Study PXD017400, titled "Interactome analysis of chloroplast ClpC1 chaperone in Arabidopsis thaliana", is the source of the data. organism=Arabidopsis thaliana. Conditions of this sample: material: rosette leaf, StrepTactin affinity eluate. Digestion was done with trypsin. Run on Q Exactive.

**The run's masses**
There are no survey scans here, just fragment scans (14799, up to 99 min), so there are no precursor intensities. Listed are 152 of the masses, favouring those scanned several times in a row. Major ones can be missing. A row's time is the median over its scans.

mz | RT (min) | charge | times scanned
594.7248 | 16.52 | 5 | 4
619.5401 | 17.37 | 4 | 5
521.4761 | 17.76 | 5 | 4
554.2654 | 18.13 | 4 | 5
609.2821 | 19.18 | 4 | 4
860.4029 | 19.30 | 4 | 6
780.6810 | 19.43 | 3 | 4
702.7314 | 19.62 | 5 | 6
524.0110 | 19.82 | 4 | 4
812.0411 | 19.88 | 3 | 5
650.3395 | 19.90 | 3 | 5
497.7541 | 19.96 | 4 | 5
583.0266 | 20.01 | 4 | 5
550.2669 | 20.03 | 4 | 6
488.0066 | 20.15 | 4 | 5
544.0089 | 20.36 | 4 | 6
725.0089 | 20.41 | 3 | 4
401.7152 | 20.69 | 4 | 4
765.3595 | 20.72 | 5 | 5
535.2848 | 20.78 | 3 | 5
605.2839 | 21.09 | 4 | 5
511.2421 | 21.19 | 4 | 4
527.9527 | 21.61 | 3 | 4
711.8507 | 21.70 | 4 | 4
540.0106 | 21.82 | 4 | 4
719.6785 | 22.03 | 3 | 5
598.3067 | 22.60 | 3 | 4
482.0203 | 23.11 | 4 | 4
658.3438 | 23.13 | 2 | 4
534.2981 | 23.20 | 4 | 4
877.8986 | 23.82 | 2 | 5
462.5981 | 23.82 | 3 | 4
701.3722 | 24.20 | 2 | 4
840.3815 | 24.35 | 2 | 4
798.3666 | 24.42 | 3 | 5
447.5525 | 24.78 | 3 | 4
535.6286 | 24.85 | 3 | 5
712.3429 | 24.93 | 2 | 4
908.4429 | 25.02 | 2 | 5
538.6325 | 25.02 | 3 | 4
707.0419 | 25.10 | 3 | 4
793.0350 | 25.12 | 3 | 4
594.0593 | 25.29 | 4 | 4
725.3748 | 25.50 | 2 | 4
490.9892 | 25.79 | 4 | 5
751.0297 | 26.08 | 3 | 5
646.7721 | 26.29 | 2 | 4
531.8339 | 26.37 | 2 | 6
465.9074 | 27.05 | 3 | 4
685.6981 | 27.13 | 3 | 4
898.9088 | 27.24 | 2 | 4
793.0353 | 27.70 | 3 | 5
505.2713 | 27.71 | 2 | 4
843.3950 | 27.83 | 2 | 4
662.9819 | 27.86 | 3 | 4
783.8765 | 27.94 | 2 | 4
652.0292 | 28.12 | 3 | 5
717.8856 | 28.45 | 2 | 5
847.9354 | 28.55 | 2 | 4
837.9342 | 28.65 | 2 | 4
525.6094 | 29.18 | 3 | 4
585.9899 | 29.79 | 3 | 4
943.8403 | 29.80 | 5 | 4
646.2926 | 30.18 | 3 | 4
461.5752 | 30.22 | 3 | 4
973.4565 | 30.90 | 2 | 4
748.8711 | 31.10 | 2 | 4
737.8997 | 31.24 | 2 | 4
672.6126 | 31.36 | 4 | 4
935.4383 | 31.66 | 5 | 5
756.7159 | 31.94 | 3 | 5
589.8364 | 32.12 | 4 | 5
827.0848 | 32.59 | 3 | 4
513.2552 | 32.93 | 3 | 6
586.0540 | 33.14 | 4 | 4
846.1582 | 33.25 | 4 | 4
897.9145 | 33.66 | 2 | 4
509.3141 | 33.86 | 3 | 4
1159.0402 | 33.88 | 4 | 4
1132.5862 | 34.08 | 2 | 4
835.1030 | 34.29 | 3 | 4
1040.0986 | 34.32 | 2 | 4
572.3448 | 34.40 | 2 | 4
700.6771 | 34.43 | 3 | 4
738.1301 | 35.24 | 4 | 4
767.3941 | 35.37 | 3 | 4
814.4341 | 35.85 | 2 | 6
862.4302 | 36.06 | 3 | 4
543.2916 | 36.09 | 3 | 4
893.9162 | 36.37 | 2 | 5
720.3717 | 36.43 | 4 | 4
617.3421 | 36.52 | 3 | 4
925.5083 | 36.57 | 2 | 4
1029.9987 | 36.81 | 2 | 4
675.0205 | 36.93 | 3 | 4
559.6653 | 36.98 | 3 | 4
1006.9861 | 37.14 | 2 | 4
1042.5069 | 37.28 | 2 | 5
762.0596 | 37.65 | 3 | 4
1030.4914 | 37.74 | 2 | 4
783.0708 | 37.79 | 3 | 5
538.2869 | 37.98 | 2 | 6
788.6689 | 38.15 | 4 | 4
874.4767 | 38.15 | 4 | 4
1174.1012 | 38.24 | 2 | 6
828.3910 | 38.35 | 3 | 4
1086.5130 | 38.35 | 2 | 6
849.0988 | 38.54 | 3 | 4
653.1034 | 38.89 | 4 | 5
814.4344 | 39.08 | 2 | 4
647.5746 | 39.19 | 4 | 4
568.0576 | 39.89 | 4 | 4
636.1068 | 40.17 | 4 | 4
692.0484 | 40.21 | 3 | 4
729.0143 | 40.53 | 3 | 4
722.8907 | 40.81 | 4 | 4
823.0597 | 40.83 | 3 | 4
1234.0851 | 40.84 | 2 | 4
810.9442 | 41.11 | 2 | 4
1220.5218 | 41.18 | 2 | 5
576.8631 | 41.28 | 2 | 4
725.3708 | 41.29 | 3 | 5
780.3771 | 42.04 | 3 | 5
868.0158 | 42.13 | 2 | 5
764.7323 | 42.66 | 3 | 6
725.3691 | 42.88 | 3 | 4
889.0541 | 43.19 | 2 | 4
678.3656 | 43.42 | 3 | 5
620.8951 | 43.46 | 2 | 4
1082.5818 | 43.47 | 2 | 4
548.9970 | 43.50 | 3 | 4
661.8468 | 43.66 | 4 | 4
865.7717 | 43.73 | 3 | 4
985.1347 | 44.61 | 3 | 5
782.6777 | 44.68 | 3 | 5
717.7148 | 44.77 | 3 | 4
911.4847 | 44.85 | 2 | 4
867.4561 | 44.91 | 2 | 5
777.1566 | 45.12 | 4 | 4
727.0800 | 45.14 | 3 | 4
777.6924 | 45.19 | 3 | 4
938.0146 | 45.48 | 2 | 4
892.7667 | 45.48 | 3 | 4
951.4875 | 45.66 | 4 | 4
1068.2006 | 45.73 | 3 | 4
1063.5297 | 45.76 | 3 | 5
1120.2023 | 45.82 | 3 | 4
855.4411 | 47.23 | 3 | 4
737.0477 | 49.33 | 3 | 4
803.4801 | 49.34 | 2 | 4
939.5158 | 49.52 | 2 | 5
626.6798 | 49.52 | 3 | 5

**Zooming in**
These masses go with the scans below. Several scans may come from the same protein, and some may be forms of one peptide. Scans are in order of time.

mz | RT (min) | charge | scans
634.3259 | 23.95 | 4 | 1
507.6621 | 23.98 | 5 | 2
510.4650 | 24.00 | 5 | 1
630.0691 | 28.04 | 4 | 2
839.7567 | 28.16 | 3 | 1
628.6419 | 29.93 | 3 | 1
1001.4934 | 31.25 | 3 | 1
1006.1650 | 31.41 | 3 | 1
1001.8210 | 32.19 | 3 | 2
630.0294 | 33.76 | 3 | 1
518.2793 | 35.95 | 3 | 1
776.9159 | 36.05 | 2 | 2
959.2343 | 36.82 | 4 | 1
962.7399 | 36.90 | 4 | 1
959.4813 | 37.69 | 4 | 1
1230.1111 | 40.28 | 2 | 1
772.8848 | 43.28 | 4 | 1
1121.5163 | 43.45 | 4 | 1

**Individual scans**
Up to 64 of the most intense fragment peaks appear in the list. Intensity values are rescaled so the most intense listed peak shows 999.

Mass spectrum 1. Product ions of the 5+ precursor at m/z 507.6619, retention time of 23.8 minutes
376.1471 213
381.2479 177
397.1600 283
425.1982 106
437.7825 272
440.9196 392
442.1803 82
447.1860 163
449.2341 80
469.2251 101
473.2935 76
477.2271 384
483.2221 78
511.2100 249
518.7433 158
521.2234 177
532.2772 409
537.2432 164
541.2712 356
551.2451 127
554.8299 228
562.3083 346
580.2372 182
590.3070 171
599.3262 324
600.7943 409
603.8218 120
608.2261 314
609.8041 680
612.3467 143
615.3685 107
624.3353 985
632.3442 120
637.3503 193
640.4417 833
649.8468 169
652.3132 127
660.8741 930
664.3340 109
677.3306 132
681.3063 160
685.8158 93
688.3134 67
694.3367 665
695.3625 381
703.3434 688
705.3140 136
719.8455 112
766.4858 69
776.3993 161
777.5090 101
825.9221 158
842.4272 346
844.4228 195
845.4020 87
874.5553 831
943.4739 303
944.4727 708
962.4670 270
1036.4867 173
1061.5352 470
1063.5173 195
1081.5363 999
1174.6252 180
Rank 1: C(cam)VHNNPQGGHLPDYAPHPAIVLK
Match probability: 99%
Source protein: Bifunctional nuclease 1 (BBD1, Q9FWS6)
Peaks accounted for: y6+ (640.4417), y7+ (777.5090), y8+ (874.5553), y8++ (437.7825), y9++ (473.2935), y10++ (554.8299), y11++ (612.3467), y12++ (660.8741), y12+++ (440.9196), y16+++ (562.3083), y18+++ (637.3503), b3+ (397.1600), b4+ (511.2100), b10++ (551.2451), b19+++ (688.3134), y11-NH3++ (603.8218), b5-NH3+ (608.2261), b13-NH3++ (705.3140), int PDYA (447.1860), int YAPH (469.2251), int PQGGHL (590.3070), int PHPAIV (615.3685), int PDYAPH (681.3063)

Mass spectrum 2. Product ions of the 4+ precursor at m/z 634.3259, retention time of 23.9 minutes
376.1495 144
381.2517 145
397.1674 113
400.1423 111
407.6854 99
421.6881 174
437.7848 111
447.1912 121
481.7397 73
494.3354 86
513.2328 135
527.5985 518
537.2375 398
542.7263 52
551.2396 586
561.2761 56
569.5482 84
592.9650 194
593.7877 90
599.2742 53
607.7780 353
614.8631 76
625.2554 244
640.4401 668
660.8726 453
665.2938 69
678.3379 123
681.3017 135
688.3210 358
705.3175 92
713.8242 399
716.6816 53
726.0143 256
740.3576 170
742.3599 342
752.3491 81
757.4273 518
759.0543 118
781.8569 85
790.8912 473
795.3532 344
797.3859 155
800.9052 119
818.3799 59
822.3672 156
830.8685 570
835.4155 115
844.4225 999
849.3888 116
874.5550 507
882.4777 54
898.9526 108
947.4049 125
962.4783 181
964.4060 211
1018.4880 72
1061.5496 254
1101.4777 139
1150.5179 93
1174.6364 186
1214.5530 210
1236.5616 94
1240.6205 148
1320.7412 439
Same neutral mass as scan 1, at another charge and at about the same time. The peaks in common include scan 1's b3+, b10++, b19+++, y6+, y8+, y8++ and y12++.
Rank 1: C(cam)VHNNPQGGHLPDYAPHPAIVLK
Match probability: 99%
Source protein: Bifunctional nuclease 1 (BBD1, Q9FWS6)
Peaks accounted for: y6+ (640.4401), y8+ (874.5550), y8++ (437.7848), y12+ (1320.7412), y12++ (660.8726), y21+++ (759.0543), y21++++ (569.5482), b3+ (397.1674), b5+ (625.2554), b9+ (964.4060), b10+ (1101.4777), b10++ (551.2396), b11+ (1214.5530), b11++ (607.7780), b13++ (713.8242), b14++ (795.3532), b15++ (830.8685), b19+++ (688.3210), b20+++ (726.0143), b10-NH3++ (542.7263), b11-NH3++ (599.2742), b13-NH3++ (705.3175), b15-NH3++ (822.3672), int PDY (376.1495), int PAIV (381.2517), int PDYA (447.1912), int PAIVL (494.3354), int PDYAPH (681.3017)

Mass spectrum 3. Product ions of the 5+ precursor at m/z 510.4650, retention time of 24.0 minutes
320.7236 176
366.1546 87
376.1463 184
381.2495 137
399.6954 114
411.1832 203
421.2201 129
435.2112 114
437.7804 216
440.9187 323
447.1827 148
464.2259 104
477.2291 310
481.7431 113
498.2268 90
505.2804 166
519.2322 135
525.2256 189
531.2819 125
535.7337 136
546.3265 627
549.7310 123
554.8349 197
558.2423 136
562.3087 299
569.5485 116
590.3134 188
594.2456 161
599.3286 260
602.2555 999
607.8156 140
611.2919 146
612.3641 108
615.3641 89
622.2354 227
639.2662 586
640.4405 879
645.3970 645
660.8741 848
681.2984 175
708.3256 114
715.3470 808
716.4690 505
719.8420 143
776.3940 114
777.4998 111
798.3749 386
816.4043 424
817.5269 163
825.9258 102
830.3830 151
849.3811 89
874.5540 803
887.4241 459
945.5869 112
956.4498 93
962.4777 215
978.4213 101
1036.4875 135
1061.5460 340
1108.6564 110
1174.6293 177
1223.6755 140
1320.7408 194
Relative to scan 2, this peptide measures about 14.01 Da heavier. The peaks in common include scan 2's y6+, y8+, y8++, y12+ and y12++. Moved by the same mass, divided by the ion's charge: scan 2's b3+ to 411.1832, b5+ to 639.2662, b9+ to 978.4213, b10++ to 558.2423.
Rank 1: C(pam)VHNNPQGGHLPDYAPHPAIVLK
Match probability: 70%
Source protein: Bifunctional nuclease 1 (BBD1, Q9FWS6), if the peptide is right
Peaks accounted for: y6+ (640.4405), y6++ (320.7236), y7+ (777.4998), y8+ (874.5540), y8++ (437.7804), y9+ (945.5869), y10+ (1108.6564), y10++ (554.8349), y11+ (1223.6755), y12+ (1320.7408), y12++ (660.8741), y12+++ (440.9187), y16+++ (562.3087), b3+ (411.1832), b4+ (525.2256), b5+ (639.2662), b9+ (978.4213), b10++ (558.2423), y10-NH3++ (546.3265), b5-NH3+ (622.2354), b10-NH3++ (549.7310), int HNN (366.1546), int PAIV (381.2495), int PHPAIV (615.3641), int PDYAPH (681.2984)

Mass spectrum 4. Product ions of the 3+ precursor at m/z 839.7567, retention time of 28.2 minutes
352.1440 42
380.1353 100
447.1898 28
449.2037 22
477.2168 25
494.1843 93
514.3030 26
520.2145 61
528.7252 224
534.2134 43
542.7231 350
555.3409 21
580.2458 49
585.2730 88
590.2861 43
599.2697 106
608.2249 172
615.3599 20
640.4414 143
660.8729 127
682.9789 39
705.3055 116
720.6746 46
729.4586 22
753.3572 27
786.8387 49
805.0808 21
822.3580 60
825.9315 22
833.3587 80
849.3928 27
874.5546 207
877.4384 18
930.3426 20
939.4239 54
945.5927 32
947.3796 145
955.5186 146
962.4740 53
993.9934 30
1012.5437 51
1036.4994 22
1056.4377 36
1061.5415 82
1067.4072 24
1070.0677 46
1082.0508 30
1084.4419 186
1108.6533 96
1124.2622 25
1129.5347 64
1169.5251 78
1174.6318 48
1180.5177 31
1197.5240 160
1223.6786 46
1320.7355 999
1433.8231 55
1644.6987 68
Against scan 1, this peptide measures about 17.02 Da lighter. The peaks in common include scan 1's y6+, y8+ and y12++. Moved by the same mass, divided by the ion's charge: scan 1's b3+ to 380.1353, b4+ to 494.1843, b10++ to 542.7231.
Rank 1: C(pyrocam)VHNNPQGGHLPDYAPHPAIVLK
Match probability: 70%
Source protein: Bifunctional nuclease 1 (BBD1, Q9FWS6), if the peptide is right
Peaks accounted for: y6+ (640.4414), y8+ (874.5546), y9+ (945.5927), y10+ (1108.6533), y11+ (1223.6786), y12+ (1320.7355), y12++ (660.8729), y13+ (1433.8231), y18++ (955.5186), y19++ (1012.5437), b3+ (380.1353), b4+ (494.1843), b5+ (608.2249), b9+ (947.3796), b10+ (1084.4419), b10++ (542.7231), b11+ (1197.5240), b11++ (599.2697), b13++ (705.3055), b14++ (786.8387), b15++ (822.3580), b17++ (939.4239), b21++ (1129.5347), b10-NH3+ (1067.4072), b10-NH3++ (534.2134), a3+ (352.1440), a11+ (1169.5251), int PDYA (447.1898), int PHPAIV (615.3599)

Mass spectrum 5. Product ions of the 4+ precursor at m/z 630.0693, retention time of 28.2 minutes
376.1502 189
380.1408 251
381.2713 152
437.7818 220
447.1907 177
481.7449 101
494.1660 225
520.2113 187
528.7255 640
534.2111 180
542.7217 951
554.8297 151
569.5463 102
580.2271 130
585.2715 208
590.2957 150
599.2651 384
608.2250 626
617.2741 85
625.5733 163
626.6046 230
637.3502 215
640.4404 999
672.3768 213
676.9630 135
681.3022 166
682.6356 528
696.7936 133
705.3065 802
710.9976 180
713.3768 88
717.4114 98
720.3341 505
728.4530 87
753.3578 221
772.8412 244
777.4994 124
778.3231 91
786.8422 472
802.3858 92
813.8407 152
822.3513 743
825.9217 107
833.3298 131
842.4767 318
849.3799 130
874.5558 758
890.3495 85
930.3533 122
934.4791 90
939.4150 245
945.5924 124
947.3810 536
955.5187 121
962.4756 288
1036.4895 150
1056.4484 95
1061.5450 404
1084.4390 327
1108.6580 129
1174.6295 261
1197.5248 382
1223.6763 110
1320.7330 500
Relative to scan 1, the neutral mass is about 17.03 Da lighter. Recurring here: that scan's y6+, y7+, y8+, y8++, y10++ and y18+++. Shifted by that mass, divided by the ion's charge: scan 1's b3+ to 380.1408, b10++ to 542.7217, b19+++ to 682.6356.
Rank 1: C(pyrocam)VHNNPQGGHLPDYAPHPAIVLK
Match probability: 70%
Source protein: Bifunctional nuclease 1 (BBD1, Q9FWS6), if the peptide is right
Peaks accounted for: y6+ (640.4404), y7+ (777.4994), y8+ (874.5558), y8++ (437.7818), y9+ (945.5924), y10+ (1108.6580), y10++ (554.8297), y11+ (1223.6763), y12+ (1320.7330), y13++ (717.4114), y18++ (955.5187), y18+++ (637.3502), y20+++ (713.3768), y21++++ (569.5463), b3+ (380.1408), b5+ (608.2250), b7+ (833.3298), b8+ (890.3495), b9+ (947.3810), b10+ (1084.4390), b10++ (542.7217), b11+ (1197.5248), b11++ (599.2651), b13++ (705.3065), b14++ (786.8422), b15++ (822.3513), b17++ (939.4150), b17+++ (626.6046), b19+++ (682.6356), b20+++ (720.3341), b21+++ (753.3578), b9-NH3+ (930.3533), b10-NH3++ (534.2111), b13-NH3++ (696.7936), b14-NH3++ (778.3231), b15-NH3++ (813.8407), a5+ (580.2271), a10+ (1056.4484), precursor-H2O++++ (625.5733), int PDY (376.1502), int PDYA (447.1907), int PDYAPH (681.3022)

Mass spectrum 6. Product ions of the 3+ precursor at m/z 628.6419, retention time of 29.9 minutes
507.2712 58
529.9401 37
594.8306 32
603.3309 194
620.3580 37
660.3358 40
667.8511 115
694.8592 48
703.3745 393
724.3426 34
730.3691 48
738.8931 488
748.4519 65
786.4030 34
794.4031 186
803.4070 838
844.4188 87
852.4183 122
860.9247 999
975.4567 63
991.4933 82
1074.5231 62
Rank 1: YDEAAEWRDKLGQFR
Match probability: 99%
Source protein: Bifunctional nuclease 1 (BBD1, Q9FWS6)
Peaks accounted for: y4+ (507.2712), y5+ (620.3580), y6+ (748.4519), y9++ (603.3309), y10++ (667.8511), y11++ (703.3745), y12++ (738.8931), y13++ (803.4070), y14++ (860.9247), y9-NH3++ (594.8306), y11-NH3++ (694.8592), y12-NH3++ (730.3691), y13-H2O++ (794.4031), y14-NH3++ (852.4183)

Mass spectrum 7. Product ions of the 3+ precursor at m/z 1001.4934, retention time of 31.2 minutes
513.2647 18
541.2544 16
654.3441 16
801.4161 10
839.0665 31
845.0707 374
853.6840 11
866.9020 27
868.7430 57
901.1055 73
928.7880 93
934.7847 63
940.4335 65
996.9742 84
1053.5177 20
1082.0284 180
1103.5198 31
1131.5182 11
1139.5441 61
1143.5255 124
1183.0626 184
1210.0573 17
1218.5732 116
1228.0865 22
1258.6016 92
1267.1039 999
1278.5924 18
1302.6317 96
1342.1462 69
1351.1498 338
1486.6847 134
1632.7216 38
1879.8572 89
Rank 1: ISTPAPASDGLLFTEQDRPNGQAC(cam)LDTK
Match probability: 90%
Source protein: Bifunctional nuclease 1 (BBD1, Q9FWS6)
Peaks accounted for: y10+ (1103.5198), y15++ (866.9020), y16+ (1879.8572), y16++ (940.4335), y17++ (996.9742), y18++ (1053.5177), y19++ (1082.0284), y20++ (1139.5441), y21++ (1183.0626), y22++ (1218.5732), y23++ (1267.1039), y24++ (1302.6317), y25++ (1351.1498), y25+++ (901.1055), y26+++ (934.7847), y22-NH3++ (1210.0573), y23-NH3++ (1258.6016), y25-H2O++ (1342.1462)

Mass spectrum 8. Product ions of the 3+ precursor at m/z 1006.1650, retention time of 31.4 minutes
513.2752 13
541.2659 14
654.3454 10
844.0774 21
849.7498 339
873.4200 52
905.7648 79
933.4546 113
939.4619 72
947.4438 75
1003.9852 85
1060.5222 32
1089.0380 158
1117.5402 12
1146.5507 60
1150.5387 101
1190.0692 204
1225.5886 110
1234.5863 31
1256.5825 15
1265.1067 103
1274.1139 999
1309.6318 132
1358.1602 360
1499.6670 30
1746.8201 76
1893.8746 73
Rank 1: unidentified

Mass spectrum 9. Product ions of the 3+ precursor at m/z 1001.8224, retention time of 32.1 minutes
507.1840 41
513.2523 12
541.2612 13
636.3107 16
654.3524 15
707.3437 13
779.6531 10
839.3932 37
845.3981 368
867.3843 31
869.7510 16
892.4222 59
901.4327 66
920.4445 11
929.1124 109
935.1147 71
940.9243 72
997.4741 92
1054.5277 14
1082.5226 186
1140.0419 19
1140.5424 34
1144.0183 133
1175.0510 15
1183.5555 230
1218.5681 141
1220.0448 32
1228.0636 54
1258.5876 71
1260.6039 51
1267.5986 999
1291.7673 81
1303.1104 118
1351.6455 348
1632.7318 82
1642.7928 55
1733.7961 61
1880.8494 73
Against scan 7, the neutral mass is about 0.99 Da heavier. Moved by the same mass, divided by the ion's charge: scan 7's y15++ to 867.3843, y16+ to 1880.8494, y16++ to 940.9243, y17++ to 997.4741, y19++ to 1082.5226.
Rank 1: ISTPAPASDGLLFTEQDRPN(deam)GQAC(cam)LDTK
Match probability: 95%
Source protein: Bifunctional nuclease 1 (BBD1, Q9FWS6)
Peaks accounted for: y5+ (636.3107), y6+ (707.3437), y8+ (892.4222), y11+ (1260.6039), y14+ (1632.7318), y15+ (1733.7961), y15++ (867.3843), y16+ (1880.8494), y16++ (940.9243), y17++ (997.4741), y19++ (1082.5226), y20++ (1140.0419), y21++ (1183.5555), y23++ (1267.5986), y24++ (1303.1104), y25++ (1351.6455), y25+++ (901.4327), y26+++ (935.1147), y21-NH3++ (1175.0510), y23-H2O++ (1258.5876), b22-NH3++ (1140.5424), int PASDGL (541.2612)

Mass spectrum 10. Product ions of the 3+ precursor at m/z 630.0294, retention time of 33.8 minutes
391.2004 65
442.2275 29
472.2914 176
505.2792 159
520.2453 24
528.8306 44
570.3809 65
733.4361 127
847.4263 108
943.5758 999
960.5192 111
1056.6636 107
Rank 1: AIQELNYIPLYGKPIR
Match probability: 90%
Source protein: Polyadenylate-binding protein 2 (PAB2, P42731)
Peaks accounted for: y5+ (570.3809), y6+ (733.4361), y8+ (943.5758), y8++ (472.2914), y9+ (1056.6636), y9++ (528.8306), b4+ (442.2275), int LNY (391.2004), int ELNY (520.2453)

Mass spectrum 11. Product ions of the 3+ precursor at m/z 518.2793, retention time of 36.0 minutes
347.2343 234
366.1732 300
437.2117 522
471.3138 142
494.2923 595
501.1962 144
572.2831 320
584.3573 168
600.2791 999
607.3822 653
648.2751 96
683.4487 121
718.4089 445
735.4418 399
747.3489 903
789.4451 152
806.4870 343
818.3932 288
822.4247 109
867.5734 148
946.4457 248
Rank 1: VHEAYFAQLFLSK
Match probability: 99%
Source protein: Bifunctional nuclease 1 (BBD1, Q9FWS6)
Peaks accounted for: y3+ (347.2343), y4+ (494.2923), y5+ (607.3822), y6+ (735.4418), y7+ (806.4870), b3+ (366.1732), b4+ (437.2117), b5+ (600.2791), b6+ (747.3489), b7+ (818.3932), b8+ (946.4457), y6-NH3+ (718.4089), y7-NH3+ (789.4451), a5+ (572.2831)

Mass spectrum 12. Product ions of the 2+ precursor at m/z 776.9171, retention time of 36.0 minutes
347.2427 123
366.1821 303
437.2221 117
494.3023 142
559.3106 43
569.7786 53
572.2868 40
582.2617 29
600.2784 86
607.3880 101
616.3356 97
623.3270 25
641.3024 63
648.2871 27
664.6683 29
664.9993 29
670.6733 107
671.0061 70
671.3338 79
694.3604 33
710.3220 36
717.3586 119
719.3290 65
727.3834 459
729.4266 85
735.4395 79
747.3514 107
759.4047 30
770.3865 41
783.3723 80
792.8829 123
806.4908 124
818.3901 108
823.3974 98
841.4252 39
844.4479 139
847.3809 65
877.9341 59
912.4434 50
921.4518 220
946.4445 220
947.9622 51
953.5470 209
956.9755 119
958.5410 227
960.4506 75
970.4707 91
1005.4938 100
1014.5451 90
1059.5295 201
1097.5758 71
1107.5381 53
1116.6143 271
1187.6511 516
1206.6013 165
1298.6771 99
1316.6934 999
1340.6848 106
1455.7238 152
The same neutral mass as scan 11, at another charge and at about the same time. Recurring here: scan 11's b5+, b6+, b7+, b8+, y4+, y5+, y6+ and y7+.
Rank 1: VHEAYFAQLFLSK
Match probability: 99%
Source protein: Bifunctional nuclease 1 (BBD1, Q9FWS6)
Peaks accounted for: y4+ (494.3023), y5+ (607.3880), y6+ (735.4395), y7+ (806.4908), y8+ (953.5470), y9+ (1116.6143), y10+ (1187.6511), y11+ (1316.6934), y12++ (727.3834), b3+ (366.1821), b4+ (437.2221), b5+ (600.2784), b6+ (747.3514), b7+ (818.3901), b8+ (946.4445), b9+ (1059.5295), b10+ (1206.6013), y11-H2O+ (1298.6771), b5-H2O+ (582.2617), a5+ (572.2868)

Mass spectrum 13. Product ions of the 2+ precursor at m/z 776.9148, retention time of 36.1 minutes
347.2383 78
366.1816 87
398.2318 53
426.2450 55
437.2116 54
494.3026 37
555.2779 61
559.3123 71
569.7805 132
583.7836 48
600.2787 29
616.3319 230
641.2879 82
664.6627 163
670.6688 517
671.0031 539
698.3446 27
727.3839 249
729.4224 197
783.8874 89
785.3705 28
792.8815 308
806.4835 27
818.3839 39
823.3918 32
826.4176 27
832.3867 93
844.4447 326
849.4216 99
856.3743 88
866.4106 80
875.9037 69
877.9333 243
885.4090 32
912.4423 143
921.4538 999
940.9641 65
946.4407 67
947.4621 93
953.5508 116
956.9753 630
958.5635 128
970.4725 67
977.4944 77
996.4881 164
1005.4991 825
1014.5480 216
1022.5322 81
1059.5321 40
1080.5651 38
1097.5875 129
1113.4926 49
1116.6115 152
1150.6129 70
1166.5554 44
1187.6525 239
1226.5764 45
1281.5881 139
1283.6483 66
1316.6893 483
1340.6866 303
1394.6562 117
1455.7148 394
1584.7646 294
The same neutral mass as scan 11, in a different charge state and at about the same time. Recurring here: that scan's b3+, b4+, b5+, b7+, b8+, y4+ and y7+.
Rank 1: VHEAYFAQLFLSK
Match probability: 99%
Source protein: Bifunctional nuclease 1 (BBD1, Q9FWS6)
Peaks accounted for: y4+ (494.3026), y7+ (806.4835), y8+ (953.5508), y9+ (1116.6115), y10+ (1187.6525), y11+ (1316.6893), y12++ (727.3839), b3+ (366.1816), b4+ (437.2116), b5+ (600.2787), b7+ (818.3839), b8+ (946.4407), b9+ (1059.5321)

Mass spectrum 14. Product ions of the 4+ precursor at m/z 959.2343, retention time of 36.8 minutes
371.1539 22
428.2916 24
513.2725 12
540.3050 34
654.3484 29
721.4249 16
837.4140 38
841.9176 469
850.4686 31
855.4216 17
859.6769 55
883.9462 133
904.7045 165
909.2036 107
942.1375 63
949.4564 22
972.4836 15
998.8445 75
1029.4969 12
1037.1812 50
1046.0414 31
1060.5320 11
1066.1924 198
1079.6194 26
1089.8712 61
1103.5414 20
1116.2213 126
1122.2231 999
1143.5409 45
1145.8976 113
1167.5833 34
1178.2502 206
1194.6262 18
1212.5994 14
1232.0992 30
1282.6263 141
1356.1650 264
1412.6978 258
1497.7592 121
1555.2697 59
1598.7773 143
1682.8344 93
Relative to scan 7, the neutral mass is about 831.45 Da heavier. Moved by the same mass, divided by the ion's charge: scan 7's y15++ to 1282.6263 (y22++ here), y16++ to 1356.1650 (y23++ here), y17++ to 1412.6978 (y24++ here), y19++ to 1497.7592 (y26++ here), y20++ to 1555.2697 (y27++ here).
Rank 1: ISTPAPASDGLLFTEQDRPNGQAC(cam)LDTKEFNILSK
Match probability: 99%
Source protein: Bifunctional nuclease 1 (BBD1, Q9FWS6)
Peaks accounted for: y6+ (721.4249), y7+ (850.4686), y9+ (1079.6194), y9++ (540.3050), y10+ (1194.6262), y18++ (1046.0414), y19++ (1103.5414), y20++ (1167.5833), y21++ (1232.0992), y22++ (1282.6263), y22+++ (855.4216), y23++ (1356.1650), y24++ (1412.6978), y24+++ (942.1375), y26++ (1497.7592), y26+++ (998.8445), y27++ (1555.2697), y27+++ (1037.1812), y28++ (1598.7773), y28+++ (1066.1924), y29+++ (1089.8712), y30++ (1682.8344), y30+++ (1122.2231), y31+++ (1145.8976), y32+++ (1178.2502), y32++++ (883.9462), y33++++ (909.2036), int PASD (371.1539)

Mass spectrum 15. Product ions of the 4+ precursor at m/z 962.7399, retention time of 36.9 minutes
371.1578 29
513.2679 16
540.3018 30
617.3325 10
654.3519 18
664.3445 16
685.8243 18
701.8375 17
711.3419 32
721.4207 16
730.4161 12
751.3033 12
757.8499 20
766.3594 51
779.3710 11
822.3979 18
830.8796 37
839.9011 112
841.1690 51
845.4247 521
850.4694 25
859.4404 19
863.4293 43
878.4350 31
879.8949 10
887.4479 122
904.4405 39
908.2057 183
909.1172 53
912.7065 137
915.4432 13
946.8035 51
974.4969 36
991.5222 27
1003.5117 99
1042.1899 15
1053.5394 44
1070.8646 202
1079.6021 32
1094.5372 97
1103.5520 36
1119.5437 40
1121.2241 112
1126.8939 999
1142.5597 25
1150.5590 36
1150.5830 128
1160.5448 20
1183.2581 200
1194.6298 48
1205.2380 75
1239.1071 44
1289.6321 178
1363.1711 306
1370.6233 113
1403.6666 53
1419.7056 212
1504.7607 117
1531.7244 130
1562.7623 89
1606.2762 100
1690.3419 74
Rank 1: ISTPAPASDGLLFTE(me)QDRPNGQAC(cam)LDTKEFNILSK
Match probability: 25%
Alternative assignments: ISTPAPASDGLLFTEQDR(me)PNGQAC(cam)LDTKEFNILSK (prob. 10%)
Source protein: Bifunctional nuclease 1 (BBD1, Q9FWS6), if the peptide is right
Peaks accounted for, taking the likeliest candidate: y6+ (721.4207), y7+ (850.4694), y9+ (1079.6021), y9++ (540.3018), y10+ (1194.6298), y11++ (654.3519), y19++ (1103.5520), y21++ (1239.1071), y22++ (1289.6321), y23++ (1363.1711), y23+++ (909.1172), y24++ (1419.7056), y24+++ (946.8035), y26++ (1504.7607), y26+++ (1003.5117), y28+++ (1070.8646), y29+++ (1094.5372), y30+++ (1126.8939), y31+++ (1150.5830), y32++++ (887.4479), y33++++ (912.7065), b9-H2O+ (822.3979), int PASD (371.1578)

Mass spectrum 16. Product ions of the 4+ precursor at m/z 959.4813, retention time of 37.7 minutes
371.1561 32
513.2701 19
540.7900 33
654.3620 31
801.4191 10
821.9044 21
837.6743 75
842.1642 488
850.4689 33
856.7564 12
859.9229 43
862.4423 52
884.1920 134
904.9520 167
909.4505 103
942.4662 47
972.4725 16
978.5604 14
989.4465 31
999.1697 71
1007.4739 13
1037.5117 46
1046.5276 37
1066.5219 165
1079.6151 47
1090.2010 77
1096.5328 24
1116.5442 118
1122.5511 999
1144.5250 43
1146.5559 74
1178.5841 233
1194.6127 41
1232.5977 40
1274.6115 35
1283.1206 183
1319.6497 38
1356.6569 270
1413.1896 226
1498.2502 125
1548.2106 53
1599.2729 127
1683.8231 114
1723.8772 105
Against scan 14, the neutral mass is about 0.99 Da heavier. Recurring here: scan 14's y7+ and y9+. Moved by the same mass, divided by the ion's charge: scan 14's y18++ to 1046.5276, y21++ to 1232.5977, y22++ to 1283.1206, y23++ to 1356.6569, y24++ to 1413.1896.
Rank 1: ISTPAPASDGLLFTEQDRPN(deam)GQAC(cam)LDTKEFNILSK
Match probability: 98%
Source protein: Bifunctional nuclease 1 (BBD1, Q9FWS6)
Peaks accounted for: y7+ (850.4689), y8+ (978.5604), y9+ (1079.6151), y11++ (654.3620), y15+ (1723.8772), y15++ (862.4423), y18++ (1046.5276), y21++ (1232.5977), y22++ (1283.1206), y23++ (1356.6569), y24++ (1413.1896), y24+++ (942.4662), y26++ (1498.2502), y26+++ (999.1697), y27+++ (1037.5117), y28++ (1599.2729), y28+++ (1066.5219), y29+++ (1090.2010), y30+++ (1122.5511), y32+++ (1178.5841), y32++++ (884.1920), y33++++ (909.4505), y22-NH3++ (1274.6115), int PASD (371.1561)

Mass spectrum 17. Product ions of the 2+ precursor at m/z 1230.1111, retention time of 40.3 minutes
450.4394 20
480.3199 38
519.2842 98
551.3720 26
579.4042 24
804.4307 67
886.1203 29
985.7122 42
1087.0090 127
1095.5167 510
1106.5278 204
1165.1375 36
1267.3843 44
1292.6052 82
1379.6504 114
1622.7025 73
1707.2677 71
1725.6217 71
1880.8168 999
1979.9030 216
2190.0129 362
Rank 1: GLVPLVGSNNESWC(pam)QGLDGLSSR
Match probability: 40%
Source protein: Fructose-bisphosphate aldolase 2, chloroplastic (FBA2, Q944G9), if the peptide is right
Peaks accounted for: y5+ (519.2842), y8+ (804.4307), y10+ (1106.5278), y11+ (1292.6052), y12+ (1379.6504), y14+ (1622.7025), y17+ (1880.8168), y18+ (1979.9030), y20+ (2190.0129), y20++ (1095.5167), b5+ (480.3199), y20-NH3++ (1087.0090)

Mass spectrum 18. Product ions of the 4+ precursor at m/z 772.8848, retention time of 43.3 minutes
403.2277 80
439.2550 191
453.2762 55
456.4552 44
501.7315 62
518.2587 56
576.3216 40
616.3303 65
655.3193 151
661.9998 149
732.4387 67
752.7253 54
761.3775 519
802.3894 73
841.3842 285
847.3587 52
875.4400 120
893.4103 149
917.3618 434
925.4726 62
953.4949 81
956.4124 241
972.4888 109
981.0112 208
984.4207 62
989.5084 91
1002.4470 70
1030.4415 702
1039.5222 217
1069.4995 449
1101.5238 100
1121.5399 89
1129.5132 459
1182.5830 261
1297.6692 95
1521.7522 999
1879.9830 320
Rank 1: YAAISQDSGLVPIVEPEILLDGEHDIDR and an aluminium ion in place of three protons (+23.958 Da), position not fixed by the fragments
Match probability: 40%
Source protein: Fructose-bisphosphate aldolase 2, chloroplastic (FBA2, Q944G9), if the peptide is right
Peaks accounted for: y3+ (403.2277), y4+ (518.2587), y5+ (655.3193), y7+ (841.3842), y8+ (956.4124), y9+ (1069.4995), y10+ (1182.5830), y13+ (1521.7522), y13++ (761.3775), y15++ (875.4400), b9+ (917.3618), b10+ (1030.4415), b11+ (1129.5132), a10+ (1002.4470), a11+ (1101.5238), int PIVE (439.2550), int PEIL (453.2762)

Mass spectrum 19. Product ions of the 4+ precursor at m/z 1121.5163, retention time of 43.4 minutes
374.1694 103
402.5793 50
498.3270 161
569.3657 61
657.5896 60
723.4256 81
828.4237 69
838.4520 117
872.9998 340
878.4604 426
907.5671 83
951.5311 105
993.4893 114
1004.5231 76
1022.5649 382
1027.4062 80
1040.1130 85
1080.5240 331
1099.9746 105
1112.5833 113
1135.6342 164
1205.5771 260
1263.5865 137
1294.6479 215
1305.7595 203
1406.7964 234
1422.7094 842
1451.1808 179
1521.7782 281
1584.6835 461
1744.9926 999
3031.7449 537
Rank 1: LIDTDGDYHIDPNDPNYDSGEEPFELVGATLSDPLDDYKK
Match probability: 60%
Source protein: MA3 DOMAIN-CONTAINING TRANSLATION REGULATORY FACTOR 3 (MRF3, Q8W4Q4), if the peptide is right
Peaks accounted for: y7+ (878.4604), y8+ (993.4893), y9+ (1080.5240), y11+ (1294.6479), y13+ (1422.7094), y14+ (1521.7782), y18++ (1004.5231), y22++ (1205.5771), b14+ (1584.6835), int EPF (374.1694)

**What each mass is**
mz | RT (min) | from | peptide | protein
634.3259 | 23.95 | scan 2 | C(cam)VHNNPQGGHLPDYAPHPAIVLK | BBD1
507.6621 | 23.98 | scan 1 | C(cam)VHNNPQGGHLPDYAPHPAIVLK | BBD1
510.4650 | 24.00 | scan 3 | C(pam)VHNNPQGGHLPDYAPHPAIVLK (uncertain) | BBD1, if the peptide is right
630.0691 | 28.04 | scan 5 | C(pyrocam)VHNNPQGGHLPDYAPHPAIVLK (uncertain) | BBD1, if the peptide is right
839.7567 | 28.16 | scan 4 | C(pyrocam)VHNNPQGGHLPDYAPHPAIVLK (uncertain) | BBD1, if the peptide is right
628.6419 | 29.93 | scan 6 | YDEAAEWRDKLGQFR | BBD1
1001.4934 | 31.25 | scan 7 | ISTPAPASDGLLFTEQDRPNGQAC(cam)LDTK | BBD1
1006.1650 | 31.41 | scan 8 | not assigned | -
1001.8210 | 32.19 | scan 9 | ISTPAPASDGLLFTEQDRPN(deam)GQAC(cam)LDTK | BBD1
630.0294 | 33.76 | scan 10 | AIQELNYIPLYGKPIR | PAB2
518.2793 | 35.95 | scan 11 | VHEAYFAQLFLSK | BBD1
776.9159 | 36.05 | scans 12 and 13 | VHEAYFAQLFLSK | BBD1
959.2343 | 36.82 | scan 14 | ISTPAPASDGLLFTEQDRPNGQAC(cam)LDTKEFNILSK | BBD1
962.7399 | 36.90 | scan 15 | ISTPAPASDGLLFTE(me)QDRPNGQAC(cam)LDTKEFNILSK (only a guess) | BBD1, if the peptide is right
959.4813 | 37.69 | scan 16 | ISTPAPASDGLLFTEQDRPN(deam)GQAC(cam)LDTKEFNILSK | BBD1
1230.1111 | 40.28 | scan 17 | GLVPLVGSNNESWC(pam)QGLDGLSSR (only a guess) | FBA2, if the peptide is right
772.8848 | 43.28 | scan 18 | YAAISQDSGLVPIVEPEILLDGEHDIDR, carrying an aluminium ion in place of three protons (+23.958 Da) at an undetermined site (only a guess) | FBA2, if the peptide is right
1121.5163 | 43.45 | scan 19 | LIDTDGDYHIDPNDPNYDSGEEPFELVGATLSDPLDDYKK (uncertain) | MRF3, if the peptide is right

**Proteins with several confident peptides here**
- Scans 1, 2, 6, 7, 9, 11, 12, 13, 14 and 16: 5 peptides of Bifunctional nuclease 1 (BBD1, Q9FWS6). These scans cover residues 117-139, 198-210, 258-292 and 302-316 of its 325 residues. Scans 3, 4, 5 and 15 may belong here too.